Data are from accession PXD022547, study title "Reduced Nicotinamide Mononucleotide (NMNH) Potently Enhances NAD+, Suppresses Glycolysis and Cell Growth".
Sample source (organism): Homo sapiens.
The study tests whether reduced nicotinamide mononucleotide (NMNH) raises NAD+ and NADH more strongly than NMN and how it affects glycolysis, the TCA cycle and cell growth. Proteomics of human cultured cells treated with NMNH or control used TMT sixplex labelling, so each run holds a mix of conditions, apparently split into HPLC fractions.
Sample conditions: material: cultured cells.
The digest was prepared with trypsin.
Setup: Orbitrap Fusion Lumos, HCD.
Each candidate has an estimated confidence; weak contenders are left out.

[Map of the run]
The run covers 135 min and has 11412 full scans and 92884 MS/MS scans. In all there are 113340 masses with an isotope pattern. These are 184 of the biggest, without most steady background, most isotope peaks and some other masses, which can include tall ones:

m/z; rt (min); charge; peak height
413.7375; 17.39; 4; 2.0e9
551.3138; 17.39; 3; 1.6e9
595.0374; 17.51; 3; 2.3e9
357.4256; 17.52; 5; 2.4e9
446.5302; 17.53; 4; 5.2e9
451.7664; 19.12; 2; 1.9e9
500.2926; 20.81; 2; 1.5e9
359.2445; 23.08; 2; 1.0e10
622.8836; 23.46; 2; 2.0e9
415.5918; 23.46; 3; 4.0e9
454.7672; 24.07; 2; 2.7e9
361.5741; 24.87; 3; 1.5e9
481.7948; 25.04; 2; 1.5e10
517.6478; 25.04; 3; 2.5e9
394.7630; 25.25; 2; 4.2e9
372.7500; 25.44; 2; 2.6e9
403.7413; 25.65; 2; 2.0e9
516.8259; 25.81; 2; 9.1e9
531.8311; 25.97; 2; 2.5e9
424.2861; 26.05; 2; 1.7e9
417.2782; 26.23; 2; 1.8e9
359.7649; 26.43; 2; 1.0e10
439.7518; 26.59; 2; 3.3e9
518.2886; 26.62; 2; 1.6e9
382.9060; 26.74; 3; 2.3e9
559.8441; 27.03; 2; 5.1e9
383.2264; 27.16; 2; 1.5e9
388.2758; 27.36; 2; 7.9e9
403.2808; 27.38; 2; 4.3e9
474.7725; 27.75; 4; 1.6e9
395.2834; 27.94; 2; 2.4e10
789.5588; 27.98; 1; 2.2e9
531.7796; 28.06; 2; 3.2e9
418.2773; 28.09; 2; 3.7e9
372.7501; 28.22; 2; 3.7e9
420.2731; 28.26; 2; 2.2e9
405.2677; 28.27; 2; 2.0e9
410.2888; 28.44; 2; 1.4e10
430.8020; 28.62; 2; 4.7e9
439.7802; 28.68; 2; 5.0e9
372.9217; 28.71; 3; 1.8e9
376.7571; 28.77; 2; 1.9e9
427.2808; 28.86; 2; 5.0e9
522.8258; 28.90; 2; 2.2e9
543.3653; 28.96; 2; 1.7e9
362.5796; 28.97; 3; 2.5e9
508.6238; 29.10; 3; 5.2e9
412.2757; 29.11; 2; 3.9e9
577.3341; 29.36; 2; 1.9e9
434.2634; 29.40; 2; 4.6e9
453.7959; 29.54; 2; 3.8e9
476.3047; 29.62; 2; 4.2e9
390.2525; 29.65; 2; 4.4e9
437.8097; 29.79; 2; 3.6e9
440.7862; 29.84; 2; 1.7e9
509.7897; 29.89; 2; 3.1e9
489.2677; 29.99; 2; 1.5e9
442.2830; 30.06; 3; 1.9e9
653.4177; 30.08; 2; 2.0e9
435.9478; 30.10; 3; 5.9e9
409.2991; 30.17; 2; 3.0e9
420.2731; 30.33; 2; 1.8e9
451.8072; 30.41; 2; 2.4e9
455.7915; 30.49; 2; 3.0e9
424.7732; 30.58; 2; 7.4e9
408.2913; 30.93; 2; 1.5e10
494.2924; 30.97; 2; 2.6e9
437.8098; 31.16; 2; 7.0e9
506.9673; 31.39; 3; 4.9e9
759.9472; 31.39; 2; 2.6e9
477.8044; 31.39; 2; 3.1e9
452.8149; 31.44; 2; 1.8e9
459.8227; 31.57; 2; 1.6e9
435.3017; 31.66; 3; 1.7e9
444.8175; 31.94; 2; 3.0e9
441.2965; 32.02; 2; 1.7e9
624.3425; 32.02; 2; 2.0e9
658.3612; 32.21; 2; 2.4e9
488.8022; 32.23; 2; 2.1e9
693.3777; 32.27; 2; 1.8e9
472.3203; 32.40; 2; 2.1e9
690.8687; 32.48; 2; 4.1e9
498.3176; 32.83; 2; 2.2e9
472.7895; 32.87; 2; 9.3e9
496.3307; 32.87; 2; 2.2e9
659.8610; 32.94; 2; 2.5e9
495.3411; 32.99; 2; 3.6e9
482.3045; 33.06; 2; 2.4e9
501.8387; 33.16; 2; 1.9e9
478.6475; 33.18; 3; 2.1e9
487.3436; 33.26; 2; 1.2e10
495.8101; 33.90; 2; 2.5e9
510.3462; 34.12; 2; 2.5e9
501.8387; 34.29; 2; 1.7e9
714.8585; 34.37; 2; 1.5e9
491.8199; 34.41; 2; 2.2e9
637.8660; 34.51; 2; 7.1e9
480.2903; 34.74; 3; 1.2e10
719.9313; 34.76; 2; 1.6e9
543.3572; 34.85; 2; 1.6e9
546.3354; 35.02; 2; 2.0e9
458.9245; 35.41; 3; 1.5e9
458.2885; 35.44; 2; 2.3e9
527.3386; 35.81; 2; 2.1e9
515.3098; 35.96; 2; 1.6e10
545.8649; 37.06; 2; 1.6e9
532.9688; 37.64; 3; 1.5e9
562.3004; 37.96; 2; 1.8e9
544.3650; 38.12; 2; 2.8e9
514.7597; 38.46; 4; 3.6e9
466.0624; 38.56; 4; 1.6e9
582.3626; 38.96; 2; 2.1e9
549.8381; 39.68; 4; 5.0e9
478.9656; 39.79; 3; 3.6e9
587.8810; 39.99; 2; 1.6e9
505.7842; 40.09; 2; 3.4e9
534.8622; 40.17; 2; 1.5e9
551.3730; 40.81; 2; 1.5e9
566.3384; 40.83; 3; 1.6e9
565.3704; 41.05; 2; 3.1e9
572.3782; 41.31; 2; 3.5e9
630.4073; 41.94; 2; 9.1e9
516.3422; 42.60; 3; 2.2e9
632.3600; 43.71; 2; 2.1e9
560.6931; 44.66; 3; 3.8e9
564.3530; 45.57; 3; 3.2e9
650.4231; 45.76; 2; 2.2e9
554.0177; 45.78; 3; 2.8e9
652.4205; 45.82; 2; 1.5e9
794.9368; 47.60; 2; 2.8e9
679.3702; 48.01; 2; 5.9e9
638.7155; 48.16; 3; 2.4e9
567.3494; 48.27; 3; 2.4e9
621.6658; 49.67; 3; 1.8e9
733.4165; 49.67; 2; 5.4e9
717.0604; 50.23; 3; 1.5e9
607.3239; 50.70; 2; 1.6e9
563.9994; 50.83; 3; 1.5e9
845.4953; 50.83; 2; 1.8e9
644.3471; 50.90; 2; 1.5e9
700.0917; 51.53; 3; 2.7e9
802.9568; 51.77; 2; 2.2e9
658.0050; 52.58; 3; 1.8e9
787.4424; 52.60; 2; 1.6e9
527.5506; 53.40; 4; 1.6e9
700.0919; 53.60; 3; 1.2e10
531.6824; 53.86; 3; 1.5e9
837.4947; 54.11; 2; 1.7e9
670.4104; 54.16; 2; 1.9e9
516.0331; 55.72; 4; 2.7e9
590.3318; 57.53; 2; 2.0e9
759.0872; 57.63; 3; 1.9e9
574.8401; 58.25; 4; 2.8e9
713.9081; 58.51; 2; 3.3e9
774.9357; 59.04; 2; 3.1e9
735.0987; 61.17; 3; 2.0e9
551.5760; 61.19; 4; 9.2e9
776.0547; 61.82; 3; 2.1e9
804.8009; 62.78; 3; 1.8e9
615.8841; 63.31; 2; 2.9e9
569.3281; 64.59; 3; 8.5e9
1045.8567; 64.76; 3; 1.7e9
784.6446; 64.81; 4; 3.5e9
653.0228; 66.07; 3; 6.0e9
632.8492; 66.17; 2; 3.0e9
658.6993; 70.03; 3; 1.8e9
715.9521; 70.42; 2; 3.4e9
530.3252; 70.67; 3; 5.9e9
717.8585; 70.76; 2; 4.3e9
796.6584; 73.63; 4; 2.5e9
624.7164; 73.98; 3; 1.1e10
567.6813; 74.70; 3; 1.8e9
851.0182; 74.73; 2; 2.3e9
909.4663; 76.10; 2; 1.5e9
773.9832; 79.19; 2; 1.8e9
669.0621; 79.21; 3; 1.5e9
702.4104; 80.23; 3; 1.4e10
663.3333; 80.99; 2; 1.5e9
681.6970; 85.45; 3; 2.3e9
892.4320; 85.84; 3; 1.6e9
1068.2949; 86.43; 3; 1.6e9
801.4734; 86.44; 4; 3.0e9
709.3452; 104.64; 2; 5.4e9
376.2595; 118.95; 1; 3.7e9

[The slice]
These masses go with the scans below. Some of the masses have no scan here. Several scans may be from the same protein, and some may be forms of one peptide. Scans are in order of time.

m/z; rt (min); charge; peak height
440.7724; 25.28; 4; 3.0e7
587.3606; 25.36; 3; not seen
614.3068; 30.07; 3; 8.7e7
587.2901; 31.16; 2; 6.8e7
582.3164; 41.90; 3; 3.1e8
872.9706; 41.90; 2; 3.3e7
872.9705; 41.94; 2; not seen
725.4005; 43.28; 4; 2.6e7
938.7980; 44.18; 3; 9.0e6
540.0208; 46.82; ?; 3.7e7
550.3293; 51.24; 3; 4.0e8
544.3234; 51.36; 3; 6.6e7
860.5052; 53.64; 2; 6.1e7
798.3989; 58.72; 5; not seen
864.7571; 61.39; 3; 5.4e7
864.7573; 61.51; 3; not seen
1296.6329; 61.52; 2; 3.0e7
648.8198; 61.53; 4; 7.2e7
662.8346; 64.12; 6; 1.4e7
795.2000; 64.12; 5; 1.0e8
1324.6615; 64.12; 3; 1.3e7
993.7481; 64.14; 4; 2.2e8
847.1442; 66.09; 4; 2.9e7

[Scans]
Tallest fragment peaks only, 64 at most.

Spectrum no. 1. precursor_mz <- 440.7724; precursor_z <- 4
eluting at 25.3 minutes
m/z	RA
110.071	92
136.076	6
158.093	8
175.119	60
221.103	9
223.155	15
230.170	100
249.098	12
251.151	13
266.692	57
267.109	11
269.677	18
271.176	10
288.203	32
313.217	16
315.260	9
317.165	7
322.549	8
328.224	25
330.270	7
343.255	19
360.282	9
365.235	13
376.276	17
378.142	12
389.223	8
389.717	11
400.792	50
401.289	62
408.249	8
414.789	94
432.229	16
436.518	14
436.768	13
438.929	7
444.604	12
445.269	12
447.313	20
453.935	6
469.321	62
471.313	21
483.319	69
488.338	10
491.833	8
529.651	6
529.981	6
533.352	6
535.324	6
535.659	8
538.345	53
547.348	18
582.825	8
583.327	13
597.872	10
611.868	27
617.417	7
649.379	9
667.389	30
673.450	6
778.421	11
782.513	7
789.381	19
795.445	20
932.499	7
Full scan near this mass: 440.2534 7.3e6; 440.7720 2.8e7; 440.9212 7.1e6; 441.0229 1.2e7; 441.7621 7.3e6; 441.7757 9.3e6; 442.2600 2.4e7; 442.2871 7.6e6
Ranking:
1. [TMT6plex]-IQK[TMT6plex]HQEHILR (confidence 99%)
Protein: Transcription intermediary factor 1-beta (TRIM28, Q13263)
Identified fragments:
H immonium: 110.071
y1-NH3: 158.093
y1: 175.119
int(HI-CO): 223.155
intact tag: 230.170
int(EH-H2O): 249.098
int(HI): 251.151
int(EH): 267.109
y4++: 269.677
y2-NH3: 271.176
y2: 288.203
a1: 315.260
b4+++: 322.549
b1: 343.255
b5+++: 365.235
y6-H2O++: 389.223
y6-NH3++: 389.717
y3: 401.289
b6+++: 408.249
b3++: 414.789
precursor-NH3++++: 436.518
precursor-NH3++++ isotope: 436.768
b7+++: 453.935
b2: 471.313
b4++: 483.319
y4: 538.345
b5++: 547.348
b6++: 611.868
y5-H2O: 649.379
y5: 667.389
y6-NH3: 778.421
y6: 795.445
y7: 932.499

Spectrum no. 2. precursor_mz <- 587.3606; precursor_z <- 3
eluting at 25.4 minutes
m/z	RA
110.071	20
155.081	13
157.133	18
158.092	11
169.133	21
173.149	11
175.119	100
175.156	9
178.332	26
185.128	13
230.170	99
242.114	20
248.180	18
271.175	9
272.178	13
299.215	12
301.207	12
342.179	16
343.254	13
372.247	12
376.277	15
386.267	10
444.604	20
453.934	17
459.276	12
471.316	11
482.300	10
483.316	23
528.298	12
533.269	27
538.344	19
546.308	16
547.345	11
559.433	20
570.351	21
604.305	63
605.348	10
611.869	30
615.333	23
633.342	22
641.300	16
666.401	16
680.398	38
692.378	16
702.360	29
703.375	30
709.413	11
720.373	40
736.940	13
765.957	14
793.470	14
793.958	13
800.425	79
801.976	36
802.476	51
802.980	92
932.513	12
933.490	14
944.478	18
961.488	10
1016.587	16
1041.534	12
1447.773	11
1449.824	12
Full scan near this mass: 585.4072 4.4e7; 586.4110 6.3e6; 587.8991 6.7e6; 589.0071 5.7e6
Same neutral mass as scan 1, at another charge and at about the same time. Shared peaks include scan 1's b1, b2, b4++, b5++, b6++, y1, y4 and y7.
Ranking:
1. [TMT6plex]-IQK[TMT6plex]HQEHILR (confidence 99%)
Protein: Transcription intermediary factor 1-beta (TRIM28, Q13263)
Identified fragments:
H immonium: 110.071
y1-NH3: 158.092
y1: 175.119
intact tag: 230.170
y2-NH3: 271.175
b1: 343.254
b2: 471.316
b4++: 483.316
y4: 538.344
b5++: 547.345
b6++: 611.869
b7++: 680.398
y9++: 709.413
b8++: 736.940
b9++: 793.470
y7: 932.513

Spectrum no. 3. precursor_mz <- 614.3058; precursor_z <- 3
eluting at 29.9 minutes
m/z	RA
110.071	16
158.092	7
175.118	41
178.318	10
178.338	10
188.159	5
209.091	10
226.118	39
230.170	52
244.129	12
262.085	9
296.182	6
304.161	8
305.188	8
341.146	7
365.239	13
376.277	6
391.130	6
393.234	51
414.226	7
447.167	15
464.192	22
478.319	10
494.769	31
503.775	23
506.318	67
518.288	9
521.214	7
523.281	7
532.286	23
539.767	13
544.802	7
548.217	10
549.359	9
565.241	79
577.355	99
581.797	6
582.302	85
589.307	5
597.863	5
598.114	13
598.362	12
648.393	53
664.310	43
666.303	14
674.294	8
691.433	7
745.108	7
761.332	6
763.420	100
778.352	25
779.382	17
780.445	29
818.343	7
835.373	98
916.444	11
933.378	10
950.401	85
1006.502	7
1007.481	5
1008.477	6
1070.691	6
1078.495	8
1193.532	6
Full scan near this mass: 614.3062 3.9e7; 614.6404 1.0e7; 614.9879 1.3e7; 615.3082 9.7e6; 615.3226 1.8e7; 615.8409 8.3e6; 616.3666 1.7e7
Ranking:
1. YLAADK[TMT6plex]DGNVTC[Carbamidomethyl]ER (confidence 99%)
Protein: Fascin (FSCN1, Q16658)
Identified fragments:
y1-NH3: 158.092
y1: 175.118
intact tag: 230.170
y2: 304.161
int(TC[Carbamidomethyl]E): 391.130
y3-NH3: 447.167
y3: 464.192
b7-H2O++: 494.769
b7++: 503.775
b8-H2O++: 523.281
b8++: 532.286
y4-NH3: 548.217
y4: 565.241
b9++: 589.307
y5: 664.310
y6-NH3: 761.332
y6: 778.352
y7-NH3: 818.343
y7: 835.373
y8-NH3: 933.378
y8: 950.401

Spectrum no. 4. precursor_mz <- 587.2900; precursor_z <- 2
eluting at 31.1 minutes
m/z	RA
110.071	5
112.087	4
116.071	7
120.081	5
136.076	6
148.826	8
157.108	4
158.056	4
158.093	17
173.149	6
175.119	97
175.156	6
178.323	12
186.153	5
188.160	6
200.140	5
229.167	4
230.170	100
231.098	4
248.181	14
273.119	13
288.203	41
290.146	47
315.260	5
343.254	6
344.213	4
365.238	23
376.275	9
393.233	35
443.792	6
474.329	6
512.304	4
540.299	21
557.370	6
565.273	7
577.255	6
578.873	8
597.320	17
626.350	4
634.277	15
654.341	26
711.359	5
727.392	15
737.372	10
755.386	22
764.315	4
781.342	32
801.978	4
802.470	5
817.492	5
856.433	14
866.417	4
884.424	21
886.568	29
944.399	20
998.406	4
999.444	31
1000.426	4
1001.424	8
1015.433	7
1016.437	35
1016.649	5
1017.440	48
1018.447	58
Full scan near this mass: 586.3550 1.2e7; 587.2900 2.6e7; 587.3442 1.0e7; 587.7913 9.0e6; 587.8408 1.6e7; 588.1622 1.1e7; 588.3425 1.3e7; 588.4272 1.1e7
Ranking:
1. [TMT6plex]-YFGGTEDR (confidence 99%)
Protein: Fascin (FSCN1, Q16658)
Identified fragments:
R-NH3 immonium: 112.087
F immonium: 120.081
Y immonium: 136.076
y1-H2O: 157.108
y1-NH3: 158.093
y1: 175.119
intact tag: 230.170
int(TE): 231.098
y2-NH3: 273.119
y2: 290.146
a1: 365.238
b1: 393.233
a2: 512.304
b2: 540.299
y5: 577.255
b3: 597.320
a4: 626.350
y6: 634.277
b4: 654.341
a5: 727.392
b5-H2O: 737.372
b5: 755.386
y7-NH3: 764.315
y7: 781.342
a6: 856.433
b6-H2O: 866.417
b6: 884.424
b7: 999.444

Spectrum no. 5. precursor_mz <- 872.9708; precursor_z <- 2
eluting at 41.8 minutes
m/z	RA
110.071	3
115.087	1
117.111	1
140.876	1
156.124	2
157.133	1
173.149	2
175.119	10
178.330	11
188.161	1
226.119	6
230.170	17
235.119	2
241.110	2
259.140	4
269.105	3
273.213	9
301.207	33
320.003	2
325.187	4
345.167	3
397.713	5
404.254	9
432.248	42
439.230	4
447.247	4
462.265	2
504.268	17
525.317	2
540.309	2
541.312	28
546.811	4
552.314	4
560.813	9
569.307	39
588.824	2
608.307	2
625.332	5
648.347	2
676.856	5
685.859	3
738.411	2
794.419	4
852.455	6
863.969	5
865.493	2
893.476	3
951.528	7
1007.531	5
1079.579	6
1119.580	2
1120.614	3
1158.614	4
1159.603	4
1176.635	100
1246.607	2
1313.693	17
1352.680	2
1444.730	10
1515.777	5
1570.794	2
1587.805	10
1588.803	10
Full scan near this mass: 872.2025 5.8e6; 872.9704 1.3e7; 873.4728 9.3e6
Ranking:
1. [TMT6plex]-AMHPQVNIYSVTR (confidence 99%)
Protein: Fascin (FSCN1, Q16658)
Identified fragments:
H immonium: 110.071
y1: 175.119
int(PQ): 226.119
intact tag: 230.170
int(HP): 235.119
int(MH-CO): 241.110
y2-NH3: 259.140
int(MH): 269.105
a1: 273.213
b1: 301.207
int(PQV): 325.187
a2: 404.254
b2: 432.248
int(PQVN): 439.230
b6++: 447.247
y4: 462.265
b7++: 504.268
a3: 541.312
int(PQVNI): 552.314
b8++: 560.813
b3: 569.307
y10++: 588.824
y5-NH3: 608.307
y5: 625.332
b4-H2O: 648.347
b10-H2O++: 676.856
b10++: 685.859
y6: 738.411
b5: 794.419
y7: 852.455
precursor-H2O++: 863.969
a6: 865.493
b6: 893.476
y8: 951.528
b7: 1007.531
y9: 1079.579
b8: 1120.614
y10-H2O: 1158.614
y10-NH3: 1159.603
y10: 1176.635
y11: 1313.693
b10-H2O: 1352.680
y12: 1444.730

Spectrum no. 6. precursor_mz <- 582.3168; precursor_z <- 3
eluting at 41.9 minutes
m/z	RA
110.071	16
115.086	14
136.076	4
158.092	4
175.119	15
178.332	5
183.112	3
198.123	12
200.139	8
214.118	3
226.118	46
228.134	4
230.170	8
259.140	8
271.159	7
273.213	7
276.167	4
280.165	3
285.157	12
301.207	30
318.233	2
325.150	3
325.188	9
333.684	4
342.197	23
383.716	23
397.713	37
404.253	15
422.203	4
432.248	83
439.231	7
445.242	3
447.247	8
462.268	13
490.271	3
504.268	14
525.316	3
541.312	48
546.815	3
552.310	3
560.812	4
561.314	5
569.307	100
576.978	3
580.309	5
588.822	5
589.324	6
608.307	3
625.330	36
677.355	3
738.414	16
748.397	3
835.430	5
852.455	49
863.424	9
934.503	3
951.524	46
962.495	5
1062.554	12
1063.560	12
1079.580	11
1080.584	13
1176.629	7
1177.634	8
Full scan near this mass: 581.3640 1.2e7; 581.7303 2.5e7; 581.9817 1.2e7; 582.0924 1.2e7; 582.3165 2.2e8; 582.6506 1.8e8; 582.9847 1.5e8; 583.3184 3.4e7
Same neutral mass as scan 5, in a different charge state and at about the same time. Recurring here: scan 5's y4, y5, y6, y7, y8, y9, y10 and y10++.
Ranking:
1. [TMT6plex]-AMHPQVNIYSVTR (confidence 99%)
Protein: Fascin (FSCN1, Q16658)
Identified fragments:
H immonium: 110.071
Y immonium: 136.076
y1-NH3: 158.092
y1: 175.119
int(PQ-CO): 198.123
int(QV-CO): 200.139
int(VN): 214.118
int(PQ): 226.118
int(QV): 228.134
intact tag: 230.170
y2-NH3: 259.140
a1: 273.213
y2: 276.167
b3++: 285.157
b1: 301.207
int(PQV): 325.188
b4++: 333.684
b5++: 397.713
a2: 404.253
b2: 432.248
int(PQVN): 439.231
y4-NH3: 445.242
b6++: 447.247
y4: 462.268
b7++: 504.268
a3: 541.312
int(PQVNI): 552.310
b8++: 560.812
b8++ isotope: 561.314
b3: 569.307
y10-NH3++: 580.309
y10++: 588.822
y10++ isotope: 589.324
y5-NH3: 608.307
y5: 625.330
y6: 738.414
y7-NH3: 835.430
y7: 852.455
y8-NH3: 934.503
y8: 951.524
y9-NH3: 1062.554
y9-NH3 isotope: 1063.560
y9: 1079.580
y9 isotope: 1080.584
y10: 1176.629
y10 isotope: 1177.634

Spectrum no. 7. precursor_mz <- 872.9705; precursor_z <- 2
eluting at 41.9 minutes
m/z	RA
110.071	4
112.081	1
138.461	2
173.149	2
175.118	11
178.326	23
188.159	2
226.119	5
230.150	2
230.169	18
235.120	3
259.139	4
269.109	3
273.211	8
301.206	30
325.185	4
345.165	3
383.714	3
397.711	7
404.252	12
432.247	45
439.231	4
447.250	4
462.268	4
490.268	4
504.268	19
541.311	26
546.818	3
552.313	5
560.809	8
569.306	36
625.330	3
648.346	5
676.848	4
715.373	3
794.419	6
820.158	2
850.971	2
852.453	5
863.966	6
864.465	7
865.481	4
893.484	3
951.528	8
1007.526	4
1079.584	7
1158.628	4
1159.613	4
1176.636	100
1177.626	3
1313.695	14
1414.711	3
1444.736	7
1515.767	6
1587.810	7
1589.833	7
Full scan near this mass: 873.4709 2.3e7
Same precursor as scan 5 and at about the same time. The peaks in common include that scan's y4, y5, y7, y8, y9, y10, y11 and y12.
Ranking:
1. [TMT6plex]-AMHPQVNIYSVTR (confidence 99%)
Protein: Fascin (FSCN1, Q16658)
Identified fragments:
H immonium: 110.071
y1: 175.118
int(PQ): 226.119
intact tag: 230.169
int(HP): 235.120
y2-NH3: 259.139
int(MH): 269.109
a1: 273.211
b1: 301.206
int(PQV): 325.185
a2: 404.252
b2: 432.247
int(PQVN): 439.231
b6++: 447.250
y4: 462.268
int(VNIY): 490.268
b7++: 504.268
a3: 541.311
int(PQVNI): 552.313
b8++: 560.809
b3: 569.306
y5: 625.330
b4-H2O: 648.346
b10-H2O++: 676.848
int(PQVNIY): 715.373
b5: 794.419
y7: 852.453
precursor-H2O++: 863.966
precursor-NH3++: 864.465
b6: 893.484
y8: 951.528
b7: 1007.526
y9: 1079.584
y10-H2O: 1158.628
y10-NH3: 1159.613
y10: 1176.636
y11: 1313.695
y12: 1444.736

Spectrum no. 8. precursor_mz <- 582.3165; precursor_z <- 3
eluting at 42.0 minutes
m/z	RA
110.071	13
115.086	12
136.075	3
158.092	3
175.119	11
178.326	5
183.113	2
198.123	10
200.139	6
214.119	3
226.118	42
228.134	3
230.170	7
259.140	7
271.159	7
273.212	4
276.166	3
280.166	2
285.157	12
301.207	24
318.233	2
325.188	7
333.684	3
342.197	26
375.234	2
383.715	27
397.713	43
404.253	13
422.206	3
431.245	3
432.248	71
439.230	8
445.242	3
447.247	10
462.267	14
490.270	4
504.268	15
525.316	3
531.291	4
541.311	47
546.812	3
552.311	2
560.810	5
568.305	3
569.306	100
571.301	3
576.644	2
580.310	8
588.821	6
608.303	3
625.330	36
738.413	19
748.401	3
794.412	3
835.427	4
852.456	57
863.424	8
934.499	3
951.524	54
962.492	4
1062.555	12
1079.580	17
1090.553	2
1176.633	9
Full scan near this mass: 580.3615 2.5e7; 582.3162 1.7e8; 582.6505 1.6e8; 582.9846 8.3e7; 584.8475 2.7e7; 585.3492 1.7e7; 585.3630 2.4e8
The same neutral mass as scan 5, in a different charge state and at about the same time. Shared peaks include that scan's y4, y5, y6, y7, y8, y9, y10 and y10++.
Ranking:
1. [TMT6plex]-AMHPQVNIYSVTR (confidence 99%)
Protein: Fascin (FSCN1, Q16658)
Identified fragments:
H immonium: 110.071
Y immonium: 136.075
y1-NH3: 158.092
y1: 175.119
int(PQ-CO): 198.123
int(QV-CO): 200.139
int(VN): 214.119
int(PQ): 226.118
int(QV): 228.134
intact tag: 230.170
y2-NH3: 259.140
a1: 273.212
y2: 276.166
b3++: 285.157
b1: 301.207
int(PQV): 325.188
b4++: 333.684
y3: 375.234
b5++: 397.713
a2: 404.253
b2: 432.248
int(PQVN): 439.230
y4-NH3: 445.242
b6++: 447.247
y4: 462.267
b7++: 504.268
y9-H2O++: 531.291
a3: 541.311
int(PQVNI): 552.311
b8++: 560.810
b3: 569.306
precursor-NH3+++: 576.644
y10-NH3++: 580.310
y10++: 588.821
y5-NH3: 608.303
y5: 625.330
y6: 738.413
b5: 794.412
y7-NH3: 835.427
y7: 852.456
y8-NH3: 934.499
y8: 951.524
y9-NH3: 1062.555
y9: 1079.580
y10: 1176.633

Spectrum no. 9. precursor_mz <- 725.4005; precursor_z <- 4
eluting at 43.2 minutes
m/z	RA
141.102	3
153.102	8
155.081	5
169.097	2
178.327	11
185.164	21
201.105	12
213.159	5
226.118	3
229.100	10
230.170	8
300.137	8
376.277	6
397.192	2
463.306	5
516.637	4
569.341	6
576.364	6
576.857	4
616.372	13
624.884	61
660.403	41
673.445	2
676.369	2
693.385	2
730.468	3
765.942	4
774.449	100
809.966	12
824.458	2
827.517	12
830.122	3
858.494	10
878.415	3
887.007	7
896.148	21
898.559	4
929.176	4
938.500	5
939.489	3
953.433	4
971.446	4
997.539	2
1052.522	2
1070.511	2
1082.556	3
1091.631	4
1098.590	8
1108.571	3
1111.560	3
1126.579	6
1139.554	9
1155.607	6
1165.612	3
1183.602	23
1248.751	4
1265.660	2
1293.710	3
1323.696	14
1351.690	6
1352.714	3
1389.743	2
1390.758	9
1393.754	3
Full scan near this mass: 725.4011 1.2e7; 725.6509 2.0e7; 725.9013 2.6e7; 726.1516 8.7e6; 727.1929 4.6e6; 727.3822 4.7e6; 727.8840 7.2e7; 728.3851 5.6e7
Ranking:
1. IVAERPGTNSTGPAPMAPPRAPGPLSK[TMT6plex] (confidence 99%)
Protein: Transcription intermediary factor 1-beta (TRIM28, Q13263)
Identified fragments:
int(PA-CO): 141.102
int(PG): 155.081
int(PA): 169.097
a2: 185.164
int(PM-CO): 201.105
b2: 213.159
int(GPA): 226.118
int(PM): 229.100
intact tag: 230.170
int(APM): 300.137
y1: 376.277
int(PAPM): 397.192
y2: 463.306
y13+++: 516.637
b5: 569.341
y9++: 576.364
y10-NH3++: 616.372
y10++: 624.884
y11++: 660.403
y4: 673.445
y5: 730.468
y13-NH3++: 765.942
y13++: 774.449
y14++: 809.966
b8: 824.458
y6: 827.517
y15++: 858.494
y16++: 887.007
y25+++: 896.148
y7: 898.559
y26+++: 929.176
b9: 938.500
a11: 1098.590
b11-H2O: 1108.571
b11: 1126.579
a12: 1155.607
y22++: 1165.612
b12: 1183.602
y10: 1248.751
a14: 1323.696
b14: 1351.690

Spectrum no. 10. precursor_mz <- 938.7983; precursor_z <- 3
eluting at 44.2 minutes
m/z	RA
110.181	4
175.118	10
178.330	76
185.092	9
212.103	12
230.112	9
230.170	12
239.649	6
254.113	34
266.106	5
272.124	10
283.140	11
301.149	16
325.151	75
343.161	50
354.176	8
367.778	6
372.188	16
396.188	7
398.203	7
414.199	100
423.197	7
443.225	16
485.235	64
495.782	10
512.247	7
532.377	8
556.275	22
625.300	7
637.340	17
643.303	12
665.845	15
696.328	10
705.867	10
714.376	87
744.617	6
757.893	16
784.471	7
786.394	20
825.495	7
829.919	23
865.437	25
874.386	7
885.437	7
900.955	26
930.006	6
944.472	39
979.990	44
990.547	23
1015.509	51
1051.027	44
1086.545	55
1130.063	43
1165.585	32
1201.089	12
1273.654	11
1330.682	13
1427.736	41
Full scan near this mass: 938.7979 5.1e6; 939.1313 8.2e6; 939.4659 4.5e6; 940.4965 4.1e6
Ranking:
1. [Acetyl]-AASAAAASAAAASAASGSPGPGEGSAGGEK[TMT6plex]R (confidence 99%)
Protein: Transcription intermediary factor 1-beta (TRIM28, Q13263)
Identified fragments:
y1: 175.118
b2: 185.092
int(GPG): 212.103
int(ASA): 230.112
intact tag: 230.170
b3-H2O: 254.113
b3: 272.124
int(ASAA): 301.149
b4-H2O: 325.151
b4: 343.161
b5-H2O: 396.188
b5: 414.199
b6: 485.235
y8++: 495.782
y2: 532.377
b7: 556.275
b8-H2O: 625.300
y11++: 637.340
b8: 643.303
y12++: 665.845
b9-H2O: 696.328
y13-NH3++: 705.867
y13++: 714.376
y14++: 757.893
y16++: 829.919
y17++: 865.437
y18++: 900.955
y19++: 944.472
y20++: 979.990
y8: 990.547
y21++: 1015.509
y22++: 1051.027
y23++: 1086.545
y24++: 1130.063
y25++: 1165.585
y26++: 1201.089
y12: 1330.682
y13: 1427.736

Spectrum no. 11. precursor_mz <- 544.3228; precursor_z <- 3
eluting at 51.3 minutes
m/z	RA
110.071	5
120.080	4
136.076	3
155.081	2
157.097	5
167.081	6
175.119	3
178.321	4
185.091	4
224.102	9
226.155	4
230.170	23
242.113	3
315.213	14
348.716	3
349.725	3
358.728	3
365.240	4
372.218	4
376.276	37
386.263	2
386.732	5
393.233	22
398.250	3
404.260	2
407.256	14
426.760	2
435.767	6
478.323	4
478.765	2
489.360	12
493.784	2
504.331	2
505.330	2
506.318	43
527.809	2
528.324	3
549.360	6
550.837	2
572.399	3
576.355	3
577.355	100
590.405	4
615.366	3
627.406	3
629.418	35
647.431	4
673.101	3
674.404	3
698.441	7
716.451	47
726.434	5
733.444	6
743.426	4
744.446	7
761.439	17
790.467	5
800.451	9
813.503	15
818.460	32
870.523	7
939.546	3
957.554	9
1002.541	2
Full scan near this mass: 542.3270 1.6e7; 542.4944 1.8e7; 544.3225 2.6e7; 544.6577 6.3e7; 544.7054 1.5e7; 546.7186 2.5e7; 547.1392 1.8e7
Ranking:
1. [TMT6plex]-YLAPSGPSGT[Dehydrated]LK[TMT6plex] (confidence 60%)
2. [TMT6plex]-YLAPSGPS[Dehydrated]GTLK[TMT6plex] (confidence 20%)
Too few site-determining ions to place the modification firmly.
Protein: Fascin (FSCN1, Q16658)
Identified fragments for the first candidate:
Y immonium: 136.076
int(GP): 155.081
int(PS-CO): 157.097
int(PS-H2O): 167.081
int(PS): 185.091
int(PSG-H2O): 224.102
intact tag: 230.170
int(PSG): 242.113
y4++: 315.213
y5-H2O++: 349.725
y5++: 358.728
a1: 365.240
y1: 376.276
b1: 393.233
y6-H2O++: 398.250
y6++: 407.256
y7-H2O++: 426.760
y7++: 435.767
a2: 478.323
y2: 489.360
b2: 506.318
y9++: 527.809
a3: 549.360
y3: 572.399
b3: 577.355
y4: 629.418
b4: 674.404
y5-H2O: 698.441
y5: 716.451
a5: 733.444
b5-H2O: 743.426
b5: 761.439
a6: 790.467
b6-H2O: 800.451
y6: 813.503
b6: 818.460
y7: 870.523
y8-H2O: 939.546
y8: 957.554
b8: 1002.541

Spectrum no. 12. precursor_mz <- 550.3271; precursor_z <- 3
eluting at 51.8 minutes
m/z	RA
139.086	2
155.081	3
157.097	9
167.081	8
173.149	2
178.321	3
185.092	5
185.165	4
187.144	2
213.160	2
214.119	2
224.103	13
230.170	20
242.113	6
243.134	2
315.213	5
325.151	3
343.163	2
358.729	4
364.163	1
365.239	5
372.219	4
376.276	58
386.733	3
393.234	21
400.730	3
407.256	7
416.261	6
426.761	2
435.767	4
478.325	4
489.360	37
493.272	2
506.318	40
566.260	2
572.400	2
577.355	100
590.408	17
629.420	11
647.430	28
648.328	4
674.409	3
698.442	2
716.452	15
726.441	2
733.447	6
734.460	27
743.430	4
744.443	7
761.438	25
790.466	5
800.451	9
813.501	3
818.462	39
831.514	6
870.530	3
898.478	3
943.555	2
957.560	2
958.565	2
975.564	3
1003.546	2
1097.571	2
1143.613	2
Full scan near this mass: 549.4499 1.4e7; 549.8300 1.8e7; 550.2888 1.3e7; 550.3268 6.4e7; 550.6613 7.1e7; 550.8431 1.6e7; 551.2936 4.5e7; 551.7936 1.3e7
Ranking:
1. [TMT6plex]-YLAPSGPSGTLK[TMT6plex] (confidence 99%)
Protein: Fascin (FSCN1, Q16658)
Identified fragments:
int(GP): 155.081
int(PS-CO): 157.097
int(PS-H2O): 167.081
int(PS): 185.092
int(PSG-H2O): 224.103
intact tag: 230.170
int(PSG): 242.113
y4-H2O++: 315.213
int(PSGT): 343.163
y5-H2O++: 358.729
a1: 365.239
y1: 376.276
b1: 393.234
y6-H2O++: 407.256
y6++: 416.261
y7-H2O++: 435.767
a2: 478.325
y2: 489.360
b2: 506.318
y3-H2O: 572.400
b3: 577.355
y3: 590.408
y4-H2O: 629.420
y4: 647.430
b4: 674.409
y5-H2O: 716.452
a5: 733.447
y5: 734.460
b5-H2O: 743.430
b5: 761.438
a6: 790.466
b6-H2O: 800.451
y6-H2O: 813.501
b6: 818.462
y6: 831.514
y7-H2O: 870.530
y8-H2O: 957.560
y8-H2O isotope: 958.565
y8: 975.564

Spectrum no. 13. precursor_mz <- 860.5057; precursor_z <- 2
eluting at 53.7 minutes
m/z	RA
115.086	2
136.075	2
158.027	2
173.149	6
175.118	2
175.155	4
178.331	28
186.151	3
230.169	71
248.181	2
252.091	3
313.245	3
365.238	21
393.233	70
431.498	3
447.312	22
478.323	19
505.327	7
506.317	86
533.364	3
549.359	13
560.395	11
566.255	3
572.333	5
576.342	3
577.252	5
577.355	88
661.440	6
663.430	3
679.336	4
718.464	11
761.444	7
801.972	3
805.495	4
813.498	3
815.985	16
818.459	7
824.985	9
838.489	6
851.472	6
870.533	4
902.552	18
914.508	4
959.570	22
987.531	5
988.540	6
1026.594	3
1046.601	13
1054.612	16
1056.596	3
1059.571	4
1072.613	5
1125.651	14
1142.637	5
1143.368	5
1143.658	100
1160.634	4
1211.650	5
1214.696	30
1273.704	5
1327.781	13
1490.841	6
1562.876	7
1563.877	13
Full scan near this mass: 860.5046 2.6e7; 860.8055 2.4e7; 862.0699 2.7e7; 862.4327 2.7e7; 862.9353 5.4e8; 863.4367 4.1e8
Against scan 12, this peptide measures about 71.04 Da heavier. Shared peaks include scan 12's b1, b2, b3, b5 and b6. Moved by the same mass: that scan's y1 to 447.312 (y2 here), y2 to 560.395 (y3 here), y3 to 661.440 (y4 here), y4 to 718.464 (y5 here), y5 to 805.495 (y6 here).
Ranking:
1. [TMT6plex]-YLAPSGPSGTLK[TMT6plex]A (confidence 99%)
Protein: Fascin (FSCN1, Q16658)
Identified fragments:
Y immonium: 136.075
intact tag: 230.169
a1: 365.238
b1: 393.233
y2: 447.312
a2: 478.323
b2: 506.317
a3: 549.359
y3: 560.395
y10++: 572.333
b3: 577.355
y4: 661.440
y5: 718.464
b5: 761.444
y6: 805.495
int(PSGTLK[TMT6plex]): 813.498
b12++: 815.985
b6: 818.459
y7: 902.552
y8: 959.570
y9: 1046.601
b9: 1059.571
y10-H2O: 1125.651
y10: 1143.658
y11: 1214.696
b11: 1273.704
y12: 1327.781

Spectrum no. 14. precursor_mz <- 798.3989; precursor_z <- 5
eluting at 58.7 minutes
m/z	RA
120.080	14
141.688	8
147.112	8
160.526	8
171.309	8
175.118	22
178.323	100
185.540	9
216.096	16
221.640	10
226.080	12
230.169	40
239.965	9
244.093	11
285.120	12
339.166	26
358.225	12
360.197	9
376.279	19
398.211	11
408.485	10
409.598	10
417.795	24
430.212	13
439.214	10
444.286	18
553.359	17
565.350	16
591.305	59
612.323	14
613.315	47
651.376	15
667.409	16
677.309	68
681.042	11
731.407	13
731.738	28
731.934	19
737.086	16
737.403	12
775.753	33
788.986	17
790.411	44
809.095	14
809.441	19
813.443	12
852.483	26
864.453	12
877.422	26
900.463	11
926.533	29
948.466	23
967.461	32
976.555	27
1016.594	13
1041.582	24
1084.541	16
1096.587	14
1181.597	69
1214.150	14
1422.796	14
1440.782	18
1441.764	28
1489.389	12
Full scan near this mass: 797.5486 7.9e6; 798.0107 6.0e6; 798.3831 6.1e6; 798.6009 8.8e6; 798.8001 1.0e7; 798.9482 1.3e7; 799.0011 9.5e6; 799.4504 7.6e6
Ranking:
1. [TMT6plex]-QGM[Oxidation]DLSANQDEETDQETFQLEIDRDTK[TMT6plex]K[TMT6plex] (confidence 90%)
Protein: Fascin (FSCN1, Q16658)
Identified fragments:
F immonium: 120.080
intact tag: 230.169
b1: 358.225
y1: 376.279
y3++: 417.795
y5++: 553.359
b4-CH4SO: 613.315
y12+++: 651.376
y7++: 667.409
b4: 677.309
y8++: 731.934
y14+++: 737.086
b5: 790.411
y16+++: 809.095
b6: 877.422
b7: 948.466
y12++: 976.555
y14-NH3++: 1096.587

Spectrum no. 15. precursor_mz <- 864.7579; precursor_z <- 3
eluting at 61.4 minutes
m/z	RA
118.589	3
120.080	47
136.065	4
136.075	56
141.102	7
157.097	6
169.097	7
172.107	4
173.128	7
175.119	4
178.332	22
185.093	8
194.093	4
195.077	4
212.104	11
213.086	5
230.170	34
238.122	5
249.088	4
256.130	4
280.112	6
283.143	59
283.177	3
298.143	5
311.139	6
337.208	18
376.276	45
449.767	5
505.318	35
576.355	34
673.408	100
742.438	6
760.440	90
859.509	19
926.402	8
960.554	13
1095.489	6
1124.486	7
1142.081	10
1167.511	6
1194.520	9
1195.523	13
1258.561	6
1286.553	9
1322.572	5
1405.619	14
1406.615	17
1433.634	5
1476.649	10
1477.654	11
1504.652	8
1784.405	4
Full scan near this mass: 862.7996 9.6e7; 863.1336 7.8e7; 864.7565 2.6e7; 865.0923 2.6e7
Ranking:
1. YFGGTEDRLSC[Carbamidomethyl]FAQTVSPAEK[TMT6plex] (confidence 99%)
Protein: Fascin (FSCN1, Q16658)
Identified fragments:
F immonium: 120.080
Y immonium: 136.075
int(PA-CO): 141.102
int(SP-CO): 157.097
int(PA): 169.097
int(SP): 185.093
intact tag: 230.170
int(SPA): 256.130
a2: 283.143
b2: 311.139
y4++: 337.208
y1: 376.276
y2: 505.318
y3: 576.355
y4: 673.408
y5: 760.440
y6: 859.509
b8: 926.402
y7: 960.554
a11: 1258.561
b11: 1286.553
a13: 1476.649
a13 isotope: 1477.654
b13: 1504.652

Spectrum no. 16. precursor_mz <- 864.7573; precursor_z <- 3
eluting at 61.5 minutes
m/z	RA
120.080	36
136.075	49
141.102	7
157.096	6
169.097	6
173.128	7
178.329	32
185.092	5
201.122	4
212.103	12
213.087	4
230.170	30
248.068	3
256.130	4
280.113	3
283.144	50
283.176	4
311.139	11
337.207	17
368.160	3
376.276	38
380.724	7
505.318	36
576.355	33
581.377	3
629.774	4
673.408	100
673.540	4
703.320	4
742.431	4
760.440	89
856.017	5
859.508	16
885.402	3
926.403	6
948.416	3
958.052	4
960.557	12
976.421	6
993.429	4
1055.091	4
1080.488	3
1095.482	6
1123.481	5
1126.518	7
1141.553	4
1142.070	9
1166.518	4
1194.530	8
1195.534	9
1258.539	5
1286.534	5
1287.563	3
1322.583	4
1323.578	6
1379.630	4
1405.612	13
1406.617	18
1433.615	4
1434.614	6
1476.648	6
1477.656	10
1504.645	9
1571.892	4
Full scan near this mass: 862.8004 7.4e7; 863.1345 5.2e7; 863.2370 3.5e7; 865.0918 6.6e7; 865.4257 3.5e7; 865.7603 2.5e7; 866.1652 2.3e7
Same precursor as scan 15 and at about the same time. The peaks in common include scan 15's y1, y2, y3, y4, y4++, y5, y6 and y7.
Ranking:
1. YFGGTEDRLSC[Carbamidomethyl]FAQTVSPAEK[TMT6plex] (confidence 99%)
Protein: Fascin (FSCN1, Q16658)
Identified fragments:
F immonium: 120.080
Y immonium: 136.075
int(PA-CO): 141.102
int(SP-CO): 157.096
int(PA): 169.097
int(LS-CO): 173.128
int(SP): 185.092
int(LS): 201.122
intact tag: 230.170
int(SC[Carbamidomethyl]): 248.068
int(SPA): 256.130
a2: 283.144
b2: 311.139
y4++: 337.207
b3: 368.160
y1: 376.276
y5++: 380.724
y2: 505.318
y3: 576.355
y4: 673.408
y5-H2O: 742.431
y5: 760.440
y6: 859.508
b8: 926.403
y7: 960.557
b10: 1126.518
a12: 1405.612
a12 isotope: 1406.617
b12: 1433.615
b12 isotope: 1434.614
a13: 1476.648
a13 isotope: 1477.656
b13: 1504.645

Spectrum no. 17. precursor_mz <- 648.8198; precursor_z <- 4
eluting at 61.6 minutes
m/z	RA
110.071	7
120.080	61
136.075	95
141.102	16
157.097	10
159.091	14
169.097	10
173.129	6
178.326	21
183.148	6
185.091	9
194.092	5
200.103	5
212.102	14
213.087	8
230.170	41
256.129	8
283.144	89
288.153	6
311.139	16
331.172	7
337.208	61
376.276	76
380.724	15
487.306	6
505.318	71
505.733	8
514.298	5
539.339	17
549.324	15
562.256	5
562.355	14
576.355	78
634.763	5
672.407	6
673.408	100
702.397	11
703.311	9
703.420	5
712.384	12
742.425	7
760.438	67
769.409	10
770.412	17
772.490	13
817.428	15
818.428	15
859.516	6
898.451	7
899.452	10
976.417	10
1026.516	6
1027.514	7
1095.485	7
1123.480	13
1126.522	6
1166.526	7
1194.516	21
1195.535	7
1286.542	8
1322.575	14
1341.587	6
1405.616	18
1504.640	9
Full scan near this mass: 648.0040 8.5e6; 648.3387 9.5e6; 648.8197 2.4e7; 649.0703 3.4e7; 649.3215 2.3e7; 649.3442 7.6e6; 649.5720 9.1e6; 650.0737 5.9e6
The same neutral mass as scan 16, in a different charge state and at about the same time. Recurring here: scan 16's y1, y2, y3, y4, y4++, y5, y5++ and y6.
Ranking:
1. YFGGTEDRLSC[Carbamidomethyl]FAQTVSPAEK[TMT6plex] (confidence 99%)
Protein: Fascin (FSCN1, Q16658)
Identified fragments:
F immonium: 120.080
Y immonium: 136.075
int(PA-CO): 141.102
int(SP-CO): 157.097
int(PA): 169.097
int(SP): 185.091
int(AQ): 200.103
intact tag: 230.170
int(SPA): 256.129
a2: 283.144
int(TVS): 288.153
b2: 311.139
y4++: 337.208
y1: 376.276
y5++: 380.724
y2-H2O: 487.306
y2: 505.318
y3: 576.355
y4: 673.408
y5-H2O: 742.425
y5: 760.438
y6: 859.516
b10: 1126.522
b11: 1286.542
b13: 1504.640

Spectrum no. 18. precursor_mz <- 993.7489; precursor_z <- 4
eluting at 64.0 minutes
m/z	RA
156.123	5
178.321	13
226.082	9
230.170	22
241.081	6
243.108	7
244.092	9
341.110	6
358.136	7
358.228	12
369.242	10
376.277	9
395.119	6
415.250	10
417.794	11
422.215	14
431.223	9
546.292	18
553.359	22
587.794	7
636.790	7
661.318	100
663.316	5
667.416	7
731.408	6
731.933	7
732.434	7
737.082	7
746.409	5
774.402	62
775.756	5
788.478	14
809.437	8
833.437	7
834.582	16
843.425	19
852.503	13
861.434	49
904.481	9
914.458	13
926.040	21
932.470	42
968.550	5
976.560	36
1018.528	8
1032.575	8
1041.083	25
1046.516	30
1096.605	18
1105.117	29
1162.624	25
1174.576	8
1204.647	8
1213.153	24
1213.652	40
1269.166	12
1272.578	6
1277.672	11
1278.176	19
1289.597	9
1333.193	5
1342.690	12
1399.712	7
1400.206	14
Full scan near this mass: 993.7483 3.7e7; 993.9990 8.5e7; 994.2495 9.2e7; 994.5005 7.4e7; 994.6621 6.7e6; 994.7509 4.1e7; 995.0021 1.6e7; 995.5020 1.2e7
Against scan 14, this peptide measures about 15.99 Da lighter. The peaks in common include scan 14's b1, y1, y3++, y5++, y7++, y8++, y12++ and y14+++. Moved by the same mass: that scan's b4 to 661.318, b5 to 774.402, b6 to 861.434, b7 to 932.470.
Ranking:
1. [TMT6plex]-QGMDLSANQDEETDQETFQLEIDRDTK[TMT6plex]K[TMT6plex] (confidence 99%)
Protein: Fascin (FSCN1, Q16658)
Identified fragments:
intact tag: 230.170
int(NQ): 243.108
int(QD): 244.092
int(NQD): 358.136
b1: 358.228
y5+++: 369.242
y1: 376.277
b2: 415.250
y3++: 417.794
b3: 546.292
y5++: 553.359
b4: 661.318
y7++: 667.416
y8++: 731.933
y8++ isotope: 732.434
y14+++: 737.082
a5: 746.409
b5: 774.402
y9++: 788.478
a6: 833.437
y3: 834.582
b6-H2O: 843.425
y10++: 852.503
b6: 861.434
a7: 904.481
b7-H2O: 914.458
y11++: 926.040
b7: 932.470
y12++: 976.560
y13-NH3++: 1032.575
y13++: 1041.083
b8: 1046.516
y14-NH3++: 1096.605
y14++: 1105.117
y15++: 1162.624
b9: 1174.576
y16-NH3++: 1204.647
y16++: 1213.153
y16++ isotope: 1213.652
y17-NH3++: 1269.166
b10-NH3: 1272.578
y17++: 1277.672
y17++ isotope: 1278.176
b10: 1289.597
y18-H2O++: 1333.193
y19++: 1399.712
y19++ isotope: 1400.206

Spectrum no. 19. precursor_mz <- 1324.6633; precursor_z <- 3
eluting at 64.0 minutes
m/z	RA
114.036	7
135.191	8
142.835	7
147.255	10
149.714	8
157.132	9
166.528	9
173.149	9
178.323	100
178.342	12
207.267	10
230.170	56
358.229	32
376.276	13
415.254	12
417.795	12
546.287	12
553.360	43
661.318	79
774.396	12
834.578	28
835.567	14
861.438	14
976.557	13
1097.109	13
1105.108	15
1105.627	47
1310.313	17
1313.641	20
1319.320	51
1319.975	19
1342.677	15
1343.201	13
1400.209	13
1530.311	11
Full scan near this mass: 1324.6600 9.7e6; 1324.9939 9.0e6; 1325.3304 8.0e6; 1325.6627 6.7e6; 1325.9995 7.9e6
Same neutral mass as scan 18, in a different charge state and at about the same time. The peaks in common include scan 18's b5, b6, y1, y3, y3++, y5++, y12++ and y14++.
Ranking:
1. [TMT6plex]-QGMDLSANQDEETDQETFQLEIDRDTK[TMT6plex]K[TMT6plex] (confidence 90%)
Protein: Fascin (FSCN1, Q16658)
Identified fragments:
intact tag: 230.170
b1: 358.229
y1: 376.276
b2: 415.254
y3++: 417.795
b3: 546.287
y5++: 553.360
b4: 661.318
b5: 774.396
y3: 834.578
b6: 861.438
y12++: 976.557
y14++: 1105.108

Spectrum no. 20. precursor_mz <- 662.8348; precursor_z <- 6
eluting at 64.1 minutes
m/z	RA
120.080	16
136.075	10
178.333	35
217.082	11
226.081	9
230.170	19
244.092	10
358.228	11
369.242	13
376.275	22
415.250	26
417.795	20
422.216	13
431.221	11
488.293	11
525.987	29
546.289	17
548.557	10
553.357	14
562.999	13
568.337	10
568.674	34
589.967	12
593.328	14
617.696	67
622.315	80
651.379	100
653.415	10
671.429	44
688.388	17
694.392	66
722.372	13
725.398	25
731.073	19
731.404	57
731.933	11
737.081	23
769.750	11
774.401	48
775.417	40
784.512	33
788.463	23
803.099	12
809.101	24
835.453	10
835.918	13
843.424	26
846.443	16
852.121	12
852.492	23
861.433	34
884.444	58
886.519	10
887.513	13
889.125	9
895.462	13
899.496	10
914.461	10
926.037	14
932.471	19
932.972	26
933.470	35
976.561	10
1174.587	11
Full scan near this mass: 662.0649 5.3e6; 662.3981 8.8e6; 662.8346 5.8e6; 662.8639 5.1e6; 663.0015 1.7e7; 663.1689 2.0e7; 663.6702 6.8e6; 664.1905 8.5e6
The same neutral mass as scan 18, at another charge and at about the same time. Recurring here: scan 18's y1, y3++, y5++, y5+++, y8++, y11++, y12++ and y14+++.
Ranking:
1. [TMT6plex]-QGMDLSANQDEETDQETFQLEIDRDTK[TMT6plex]K[TMT6plex] (confidence 99%)
Protein: Fascin (FSCN1, Q16658)
Identified fragments:
F immonium: 120.080
int(TD): 217.082
intact tag: 230.170
int(QD): 244.092
b1: 358.228
y5+++: 369.242
y1: 376.275
b2: 415.250
y3++: 417.795
y8+++: 488.293
y9+++: 525.987
b3: 546.289
y5++: 553.357
y10+++: 568.674
y11+++: 617.696
y12+++: 651.379
y13+++: 694.392
y8++: 731.933
y14+++: 737.081
b5: 774.401
y15+++: 775.417
y16+++: 809.101
b6-H2O: 843.424
y17+++: 852.121
b6: 861.433
b7-H2O: 914.461
y11++: 926.037
b7: 932.471
y19+++: 933.470
y12++: 976.561

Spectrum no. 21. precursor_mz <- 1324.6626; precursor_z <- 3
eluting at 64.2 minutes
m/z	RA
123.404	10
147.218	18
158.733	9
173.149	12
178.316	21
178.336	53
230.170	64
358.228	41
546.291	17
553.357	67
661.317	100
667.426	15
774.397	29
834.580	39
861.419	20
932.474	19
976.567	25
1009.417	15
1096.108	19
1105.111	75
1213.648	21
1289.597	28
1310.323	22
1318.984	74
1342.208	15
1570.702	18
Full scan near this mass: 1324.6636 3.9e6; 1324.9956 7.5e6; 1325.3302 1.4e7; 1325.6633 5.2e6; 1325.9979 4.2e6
Same neutral mass as scan 18, at another charge and at about the same time. Recurring here: that scan's b4, b5, b7, b10, y3, y5++, y12++ and y14++.
Ranking:
1. [TMT6plex]-QGMDLSANQDEETDQETFQLEIDRDTK[TMT6plex]K[TMT6plex] (confidence 90%)
Protein: Fascin (FSCN1, Q16658)
Identified fragments:
intact tag: 230.170
b1: 358.228
b3: 546.291
y5++: 553.357
b4: 661.317
b5: 774.397
y3: 834.580
b7: 932.474
y12++: 976.567
y14-H2O++: 1096.108
y14++: 1105.111
b10: 1289.597
precursor-NH3+++: 1318.984
y18++: 1342.208

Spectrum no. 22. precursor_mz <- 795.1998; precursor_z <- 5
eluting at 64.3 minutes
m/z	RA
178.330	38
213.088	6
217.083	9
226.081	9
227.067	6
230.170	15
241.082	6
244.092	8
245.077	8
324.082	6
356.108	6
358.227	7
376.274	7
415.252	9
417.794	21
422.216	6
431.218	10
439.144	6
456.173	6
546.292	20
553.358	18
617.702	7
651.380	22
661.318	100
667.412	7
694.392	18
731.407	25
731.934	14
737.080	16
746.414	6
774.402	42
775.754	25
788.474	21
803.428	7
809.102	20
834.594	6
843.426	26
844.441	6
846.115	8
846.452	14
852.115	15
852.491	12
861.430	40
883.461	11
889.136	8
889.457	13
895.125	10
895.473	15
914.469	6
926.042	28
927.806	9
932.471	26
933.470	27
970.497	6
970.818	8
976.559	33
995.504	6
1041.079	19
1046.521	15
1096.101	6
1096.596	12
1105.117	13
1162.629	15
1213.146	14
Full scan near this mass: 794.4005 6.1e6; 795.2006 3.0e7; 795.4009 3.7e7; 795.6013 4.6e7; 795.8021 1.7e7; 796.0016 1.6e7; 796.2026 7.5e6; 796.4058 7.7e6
Same neutral mass as scan 20, at another charge and at about the same time. Recurring here: scan 20's y11+++, y12++, y12+++, y13+++, y14+++, y16+++, y17+++ and y19+++.
Ranking:
1. [TMT6plex]-QGMDLSANQDEETDQETFQLEIDRDTK[TMT6plex]K[TMT6plex] (confidence 99%)
Protein: Fascin (FSCN1, Q16658)
Identified fragments:
int(TD): 217.083
int(DE-H2O): 227.067
intact tag: 230.170
int(QD): 244.092
int(DE): 245.077
b1: 358.227
y1: 376.274
b2: 415.252
y3++: 417.794
b3: 546.292
y5++: 553.358
y11+++: 617.702
y12+++: 651.380
b4: 661.318
y7++: 667.412
y13+++: 694.392
y8++: 731.934
y14+++: 737.080
b5: 774.402
y9++: 788.474
y16+++: 809.102
y3: 834.594
b6-H2O: 843.426
y17+++: 852.115
y10++: 852.491
b6: 861.430
y18+++: 895.125
b7-H2O: 914.469
y11++: 926.042
b7: 932.471
y19+++: 933.470
y12++: 976.559
y13++: 1041.079
b8: 1046.521
y14-H2O++: 1096.101
y14-NH3++: 1096.596
y14++: 1105.117
y15++: 1162.629
y16++: 1213.146

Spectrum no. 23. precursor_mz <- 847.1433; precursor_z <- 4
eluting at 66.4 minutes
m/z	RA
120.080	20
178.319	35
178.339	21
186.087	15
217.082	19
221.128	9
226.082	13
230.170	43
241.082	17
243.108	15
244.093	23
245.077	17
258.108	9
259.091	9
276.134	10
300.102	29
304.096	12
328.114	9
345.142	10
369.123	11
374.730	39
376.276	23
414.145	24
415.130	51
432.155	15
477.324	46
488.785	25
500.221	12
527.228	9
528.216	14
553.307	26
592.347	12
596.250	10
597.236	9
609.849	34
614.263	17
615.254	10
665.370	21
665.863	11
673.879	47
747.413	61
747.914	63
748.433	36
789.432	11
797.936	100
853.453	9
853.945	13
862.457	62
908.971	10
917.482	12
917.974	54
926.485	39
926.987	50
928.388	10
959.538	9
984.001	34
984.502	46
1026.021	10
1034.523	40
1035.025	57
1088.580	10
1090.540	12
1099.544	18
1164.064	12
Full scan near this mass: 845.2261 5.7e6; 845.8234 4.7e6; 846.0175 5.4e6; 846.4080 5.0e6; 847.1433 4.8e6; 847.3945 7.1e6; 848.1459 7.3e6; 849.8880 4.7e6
Ranking:
1. QGMDLSANQDEETDQETFQLEIDRDTK[TMT6plex] (confidence 99%)
Protein: Fascin (FSCN1, Q16658)
Identified fragments:
F immonium: 120.080
b2: 186.087
int(TD): 217.082
intact tag: 230.170
int(EE-H2O): 241.082
int(NQ): 243.108
int(QD): 244.093
int(DE): 245.077
int(QE): 258.108
int(EE): 259.091
int(FQ): 276.134
b3-NH3: 300.102
int(GMD): 304.096
int(TDQ): 345.142
y4++: 374.730
y1: 376.276
b4-H2O: 414.145
b4-NH3: 415.130
b4: 432.155
y2: 477.324
y6++: 488.785
b5-H2O: 527.228
b5-NH3: 528.216
y7++: 553.307
y3: 592.347
y8++: 609.849
b6-H2O: 614.263
y9-NH3++: 665.370
y9++: 673.879
y10++: 747.413
y10++ isotope: 747.914
y11++: 797.936
y12-H2O++: 853.453
y12-NH3++: 853.945
y12++: 862.457
y13-H2O++: 917.482
y13-NH3++: 917.974
y13++: 926.485
y13++ isotope: 926.987
b9-NH3: 928.388
y6-NH3: 959.538
y14++: 984.001
y14++ isotope: 984.502
y15++: 1034.523
y15++ isotope: 1035.025
y7-NH3: 1088.580
y16-NH3++: 1090.540

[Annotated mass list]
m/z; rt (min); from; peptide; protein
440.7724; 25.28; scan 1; [TMT6plex]-IQK[TMT6plex]HQEHILR; TRIM28
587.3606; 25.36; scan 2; [TMT6plex]-IQK[TMT6plex]HQEHILR; TRIM28
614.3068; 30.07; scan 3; YLAADK[TMT6plex]DGNVTC[Carbamidomethyl]ER; FSCN1
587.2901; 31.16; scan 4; [TMT6plex]-YFGGTEDR; FSCN1
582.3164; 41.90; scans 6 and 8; [TMT6plex]-AMHPQVNIYSVTR; FSCN1
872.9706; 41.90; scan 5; [TMT6plex]-AMHPQVNIYSVTR; FSCN1
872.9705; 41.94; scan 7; [TMT6plex]-AMHPQVNIYSVTR; FSCN1
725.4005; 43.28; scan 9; IVAERPGTNSTGPAPMAPPRAPGPLSK[TMT6plex]; TRIM28
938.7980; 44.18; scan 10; [Acetyl]-AASAAAASAAAASAASGSPGPGEGSAGGEK[TMT6plex]R; TRIM28
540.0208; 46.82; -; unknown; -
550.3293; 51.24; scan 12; [TMT6plex]-YLAPSGPSGTLK[TMT6plex]; FSCN1
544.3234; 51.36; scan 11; [TMT6plex]-YLAPSGPSGT[Dehydrated]LK[TMT6plex] (site uncertain); FSCN1
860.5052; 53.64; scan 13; [TMT6plex]-YLAPSGPSGTLK[TMT6plex]A; FSCN1
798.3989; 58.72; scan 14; [TMT6plex]-QGM[Oxidation]DLSANQDEETDQETFQLEIDRDTK[TMT6plex]K[TMT6plex]; FSCN1
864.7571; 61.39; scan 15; YFGGTEDRLSC[Carbamidomethyl]FAQTVSPAEK[TMT6plex]; FSCN1
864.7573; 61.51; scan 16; YFGGTEDRLSC[Carbamidomethyl]FAQTVSPAEK[TMT6plex]; FSCN1
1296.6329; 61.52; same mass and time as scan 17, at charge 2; YFGGTEDRLSC[Carbamidomethyl]FAQTVSPAEK[TMT6plex]; FSCN1
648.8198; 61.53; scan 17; YFGGTEDRLSC[Carbamidomethyl]FAQTVSPAEK[TMT6plex]; FSCN1
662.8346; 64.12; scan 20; [TMT6plex]-QGMDLSANQDEETDQETFQLEIDRDTK[TMT6plex]K[TMT6plex]; FSCN1
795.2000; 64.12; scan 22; [TMT6plex]-QGMDLSANQDEETDQETFQLEIDRDTK[TMT6plex]K[TMT6plex]; FSCN1
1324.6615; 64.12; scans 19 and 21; [TMT6plex]-QGMDLSANQDEETDQETFQLEIDRDTK[TMT6plex]K[TMT6plex]; FSCN1
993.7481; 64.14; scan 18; [TMT6plex]-QGMDLSANQDEETDQETFQLEIDRDTK[TMT6plex]K[TMT6plex]; FSCN1
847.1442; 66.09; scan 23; QGMDLSANQDEETDQETFQLEIDRDTK[TMT6plex]; FSCN1

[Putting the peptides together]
- Scans 1, 2, 9 and 10: 3 peptides of Transcription intermediary factor 1-beta (TRIM28, Q13263). These scans cover residues 2-32, 338-347 and 408-434 of its 835 residues.
- Scans 3, 4, 5, 6, 7, 8, 11, 12, 13, 14, 15, 16, 17, 18, 19, 20, 21, 22 and 23: 8 peptides of Fascin (FSCN1, Q16658). These scans cover residues 69-82, 111-131, 137-149, 230-242 and 277-304 of its 493 residues.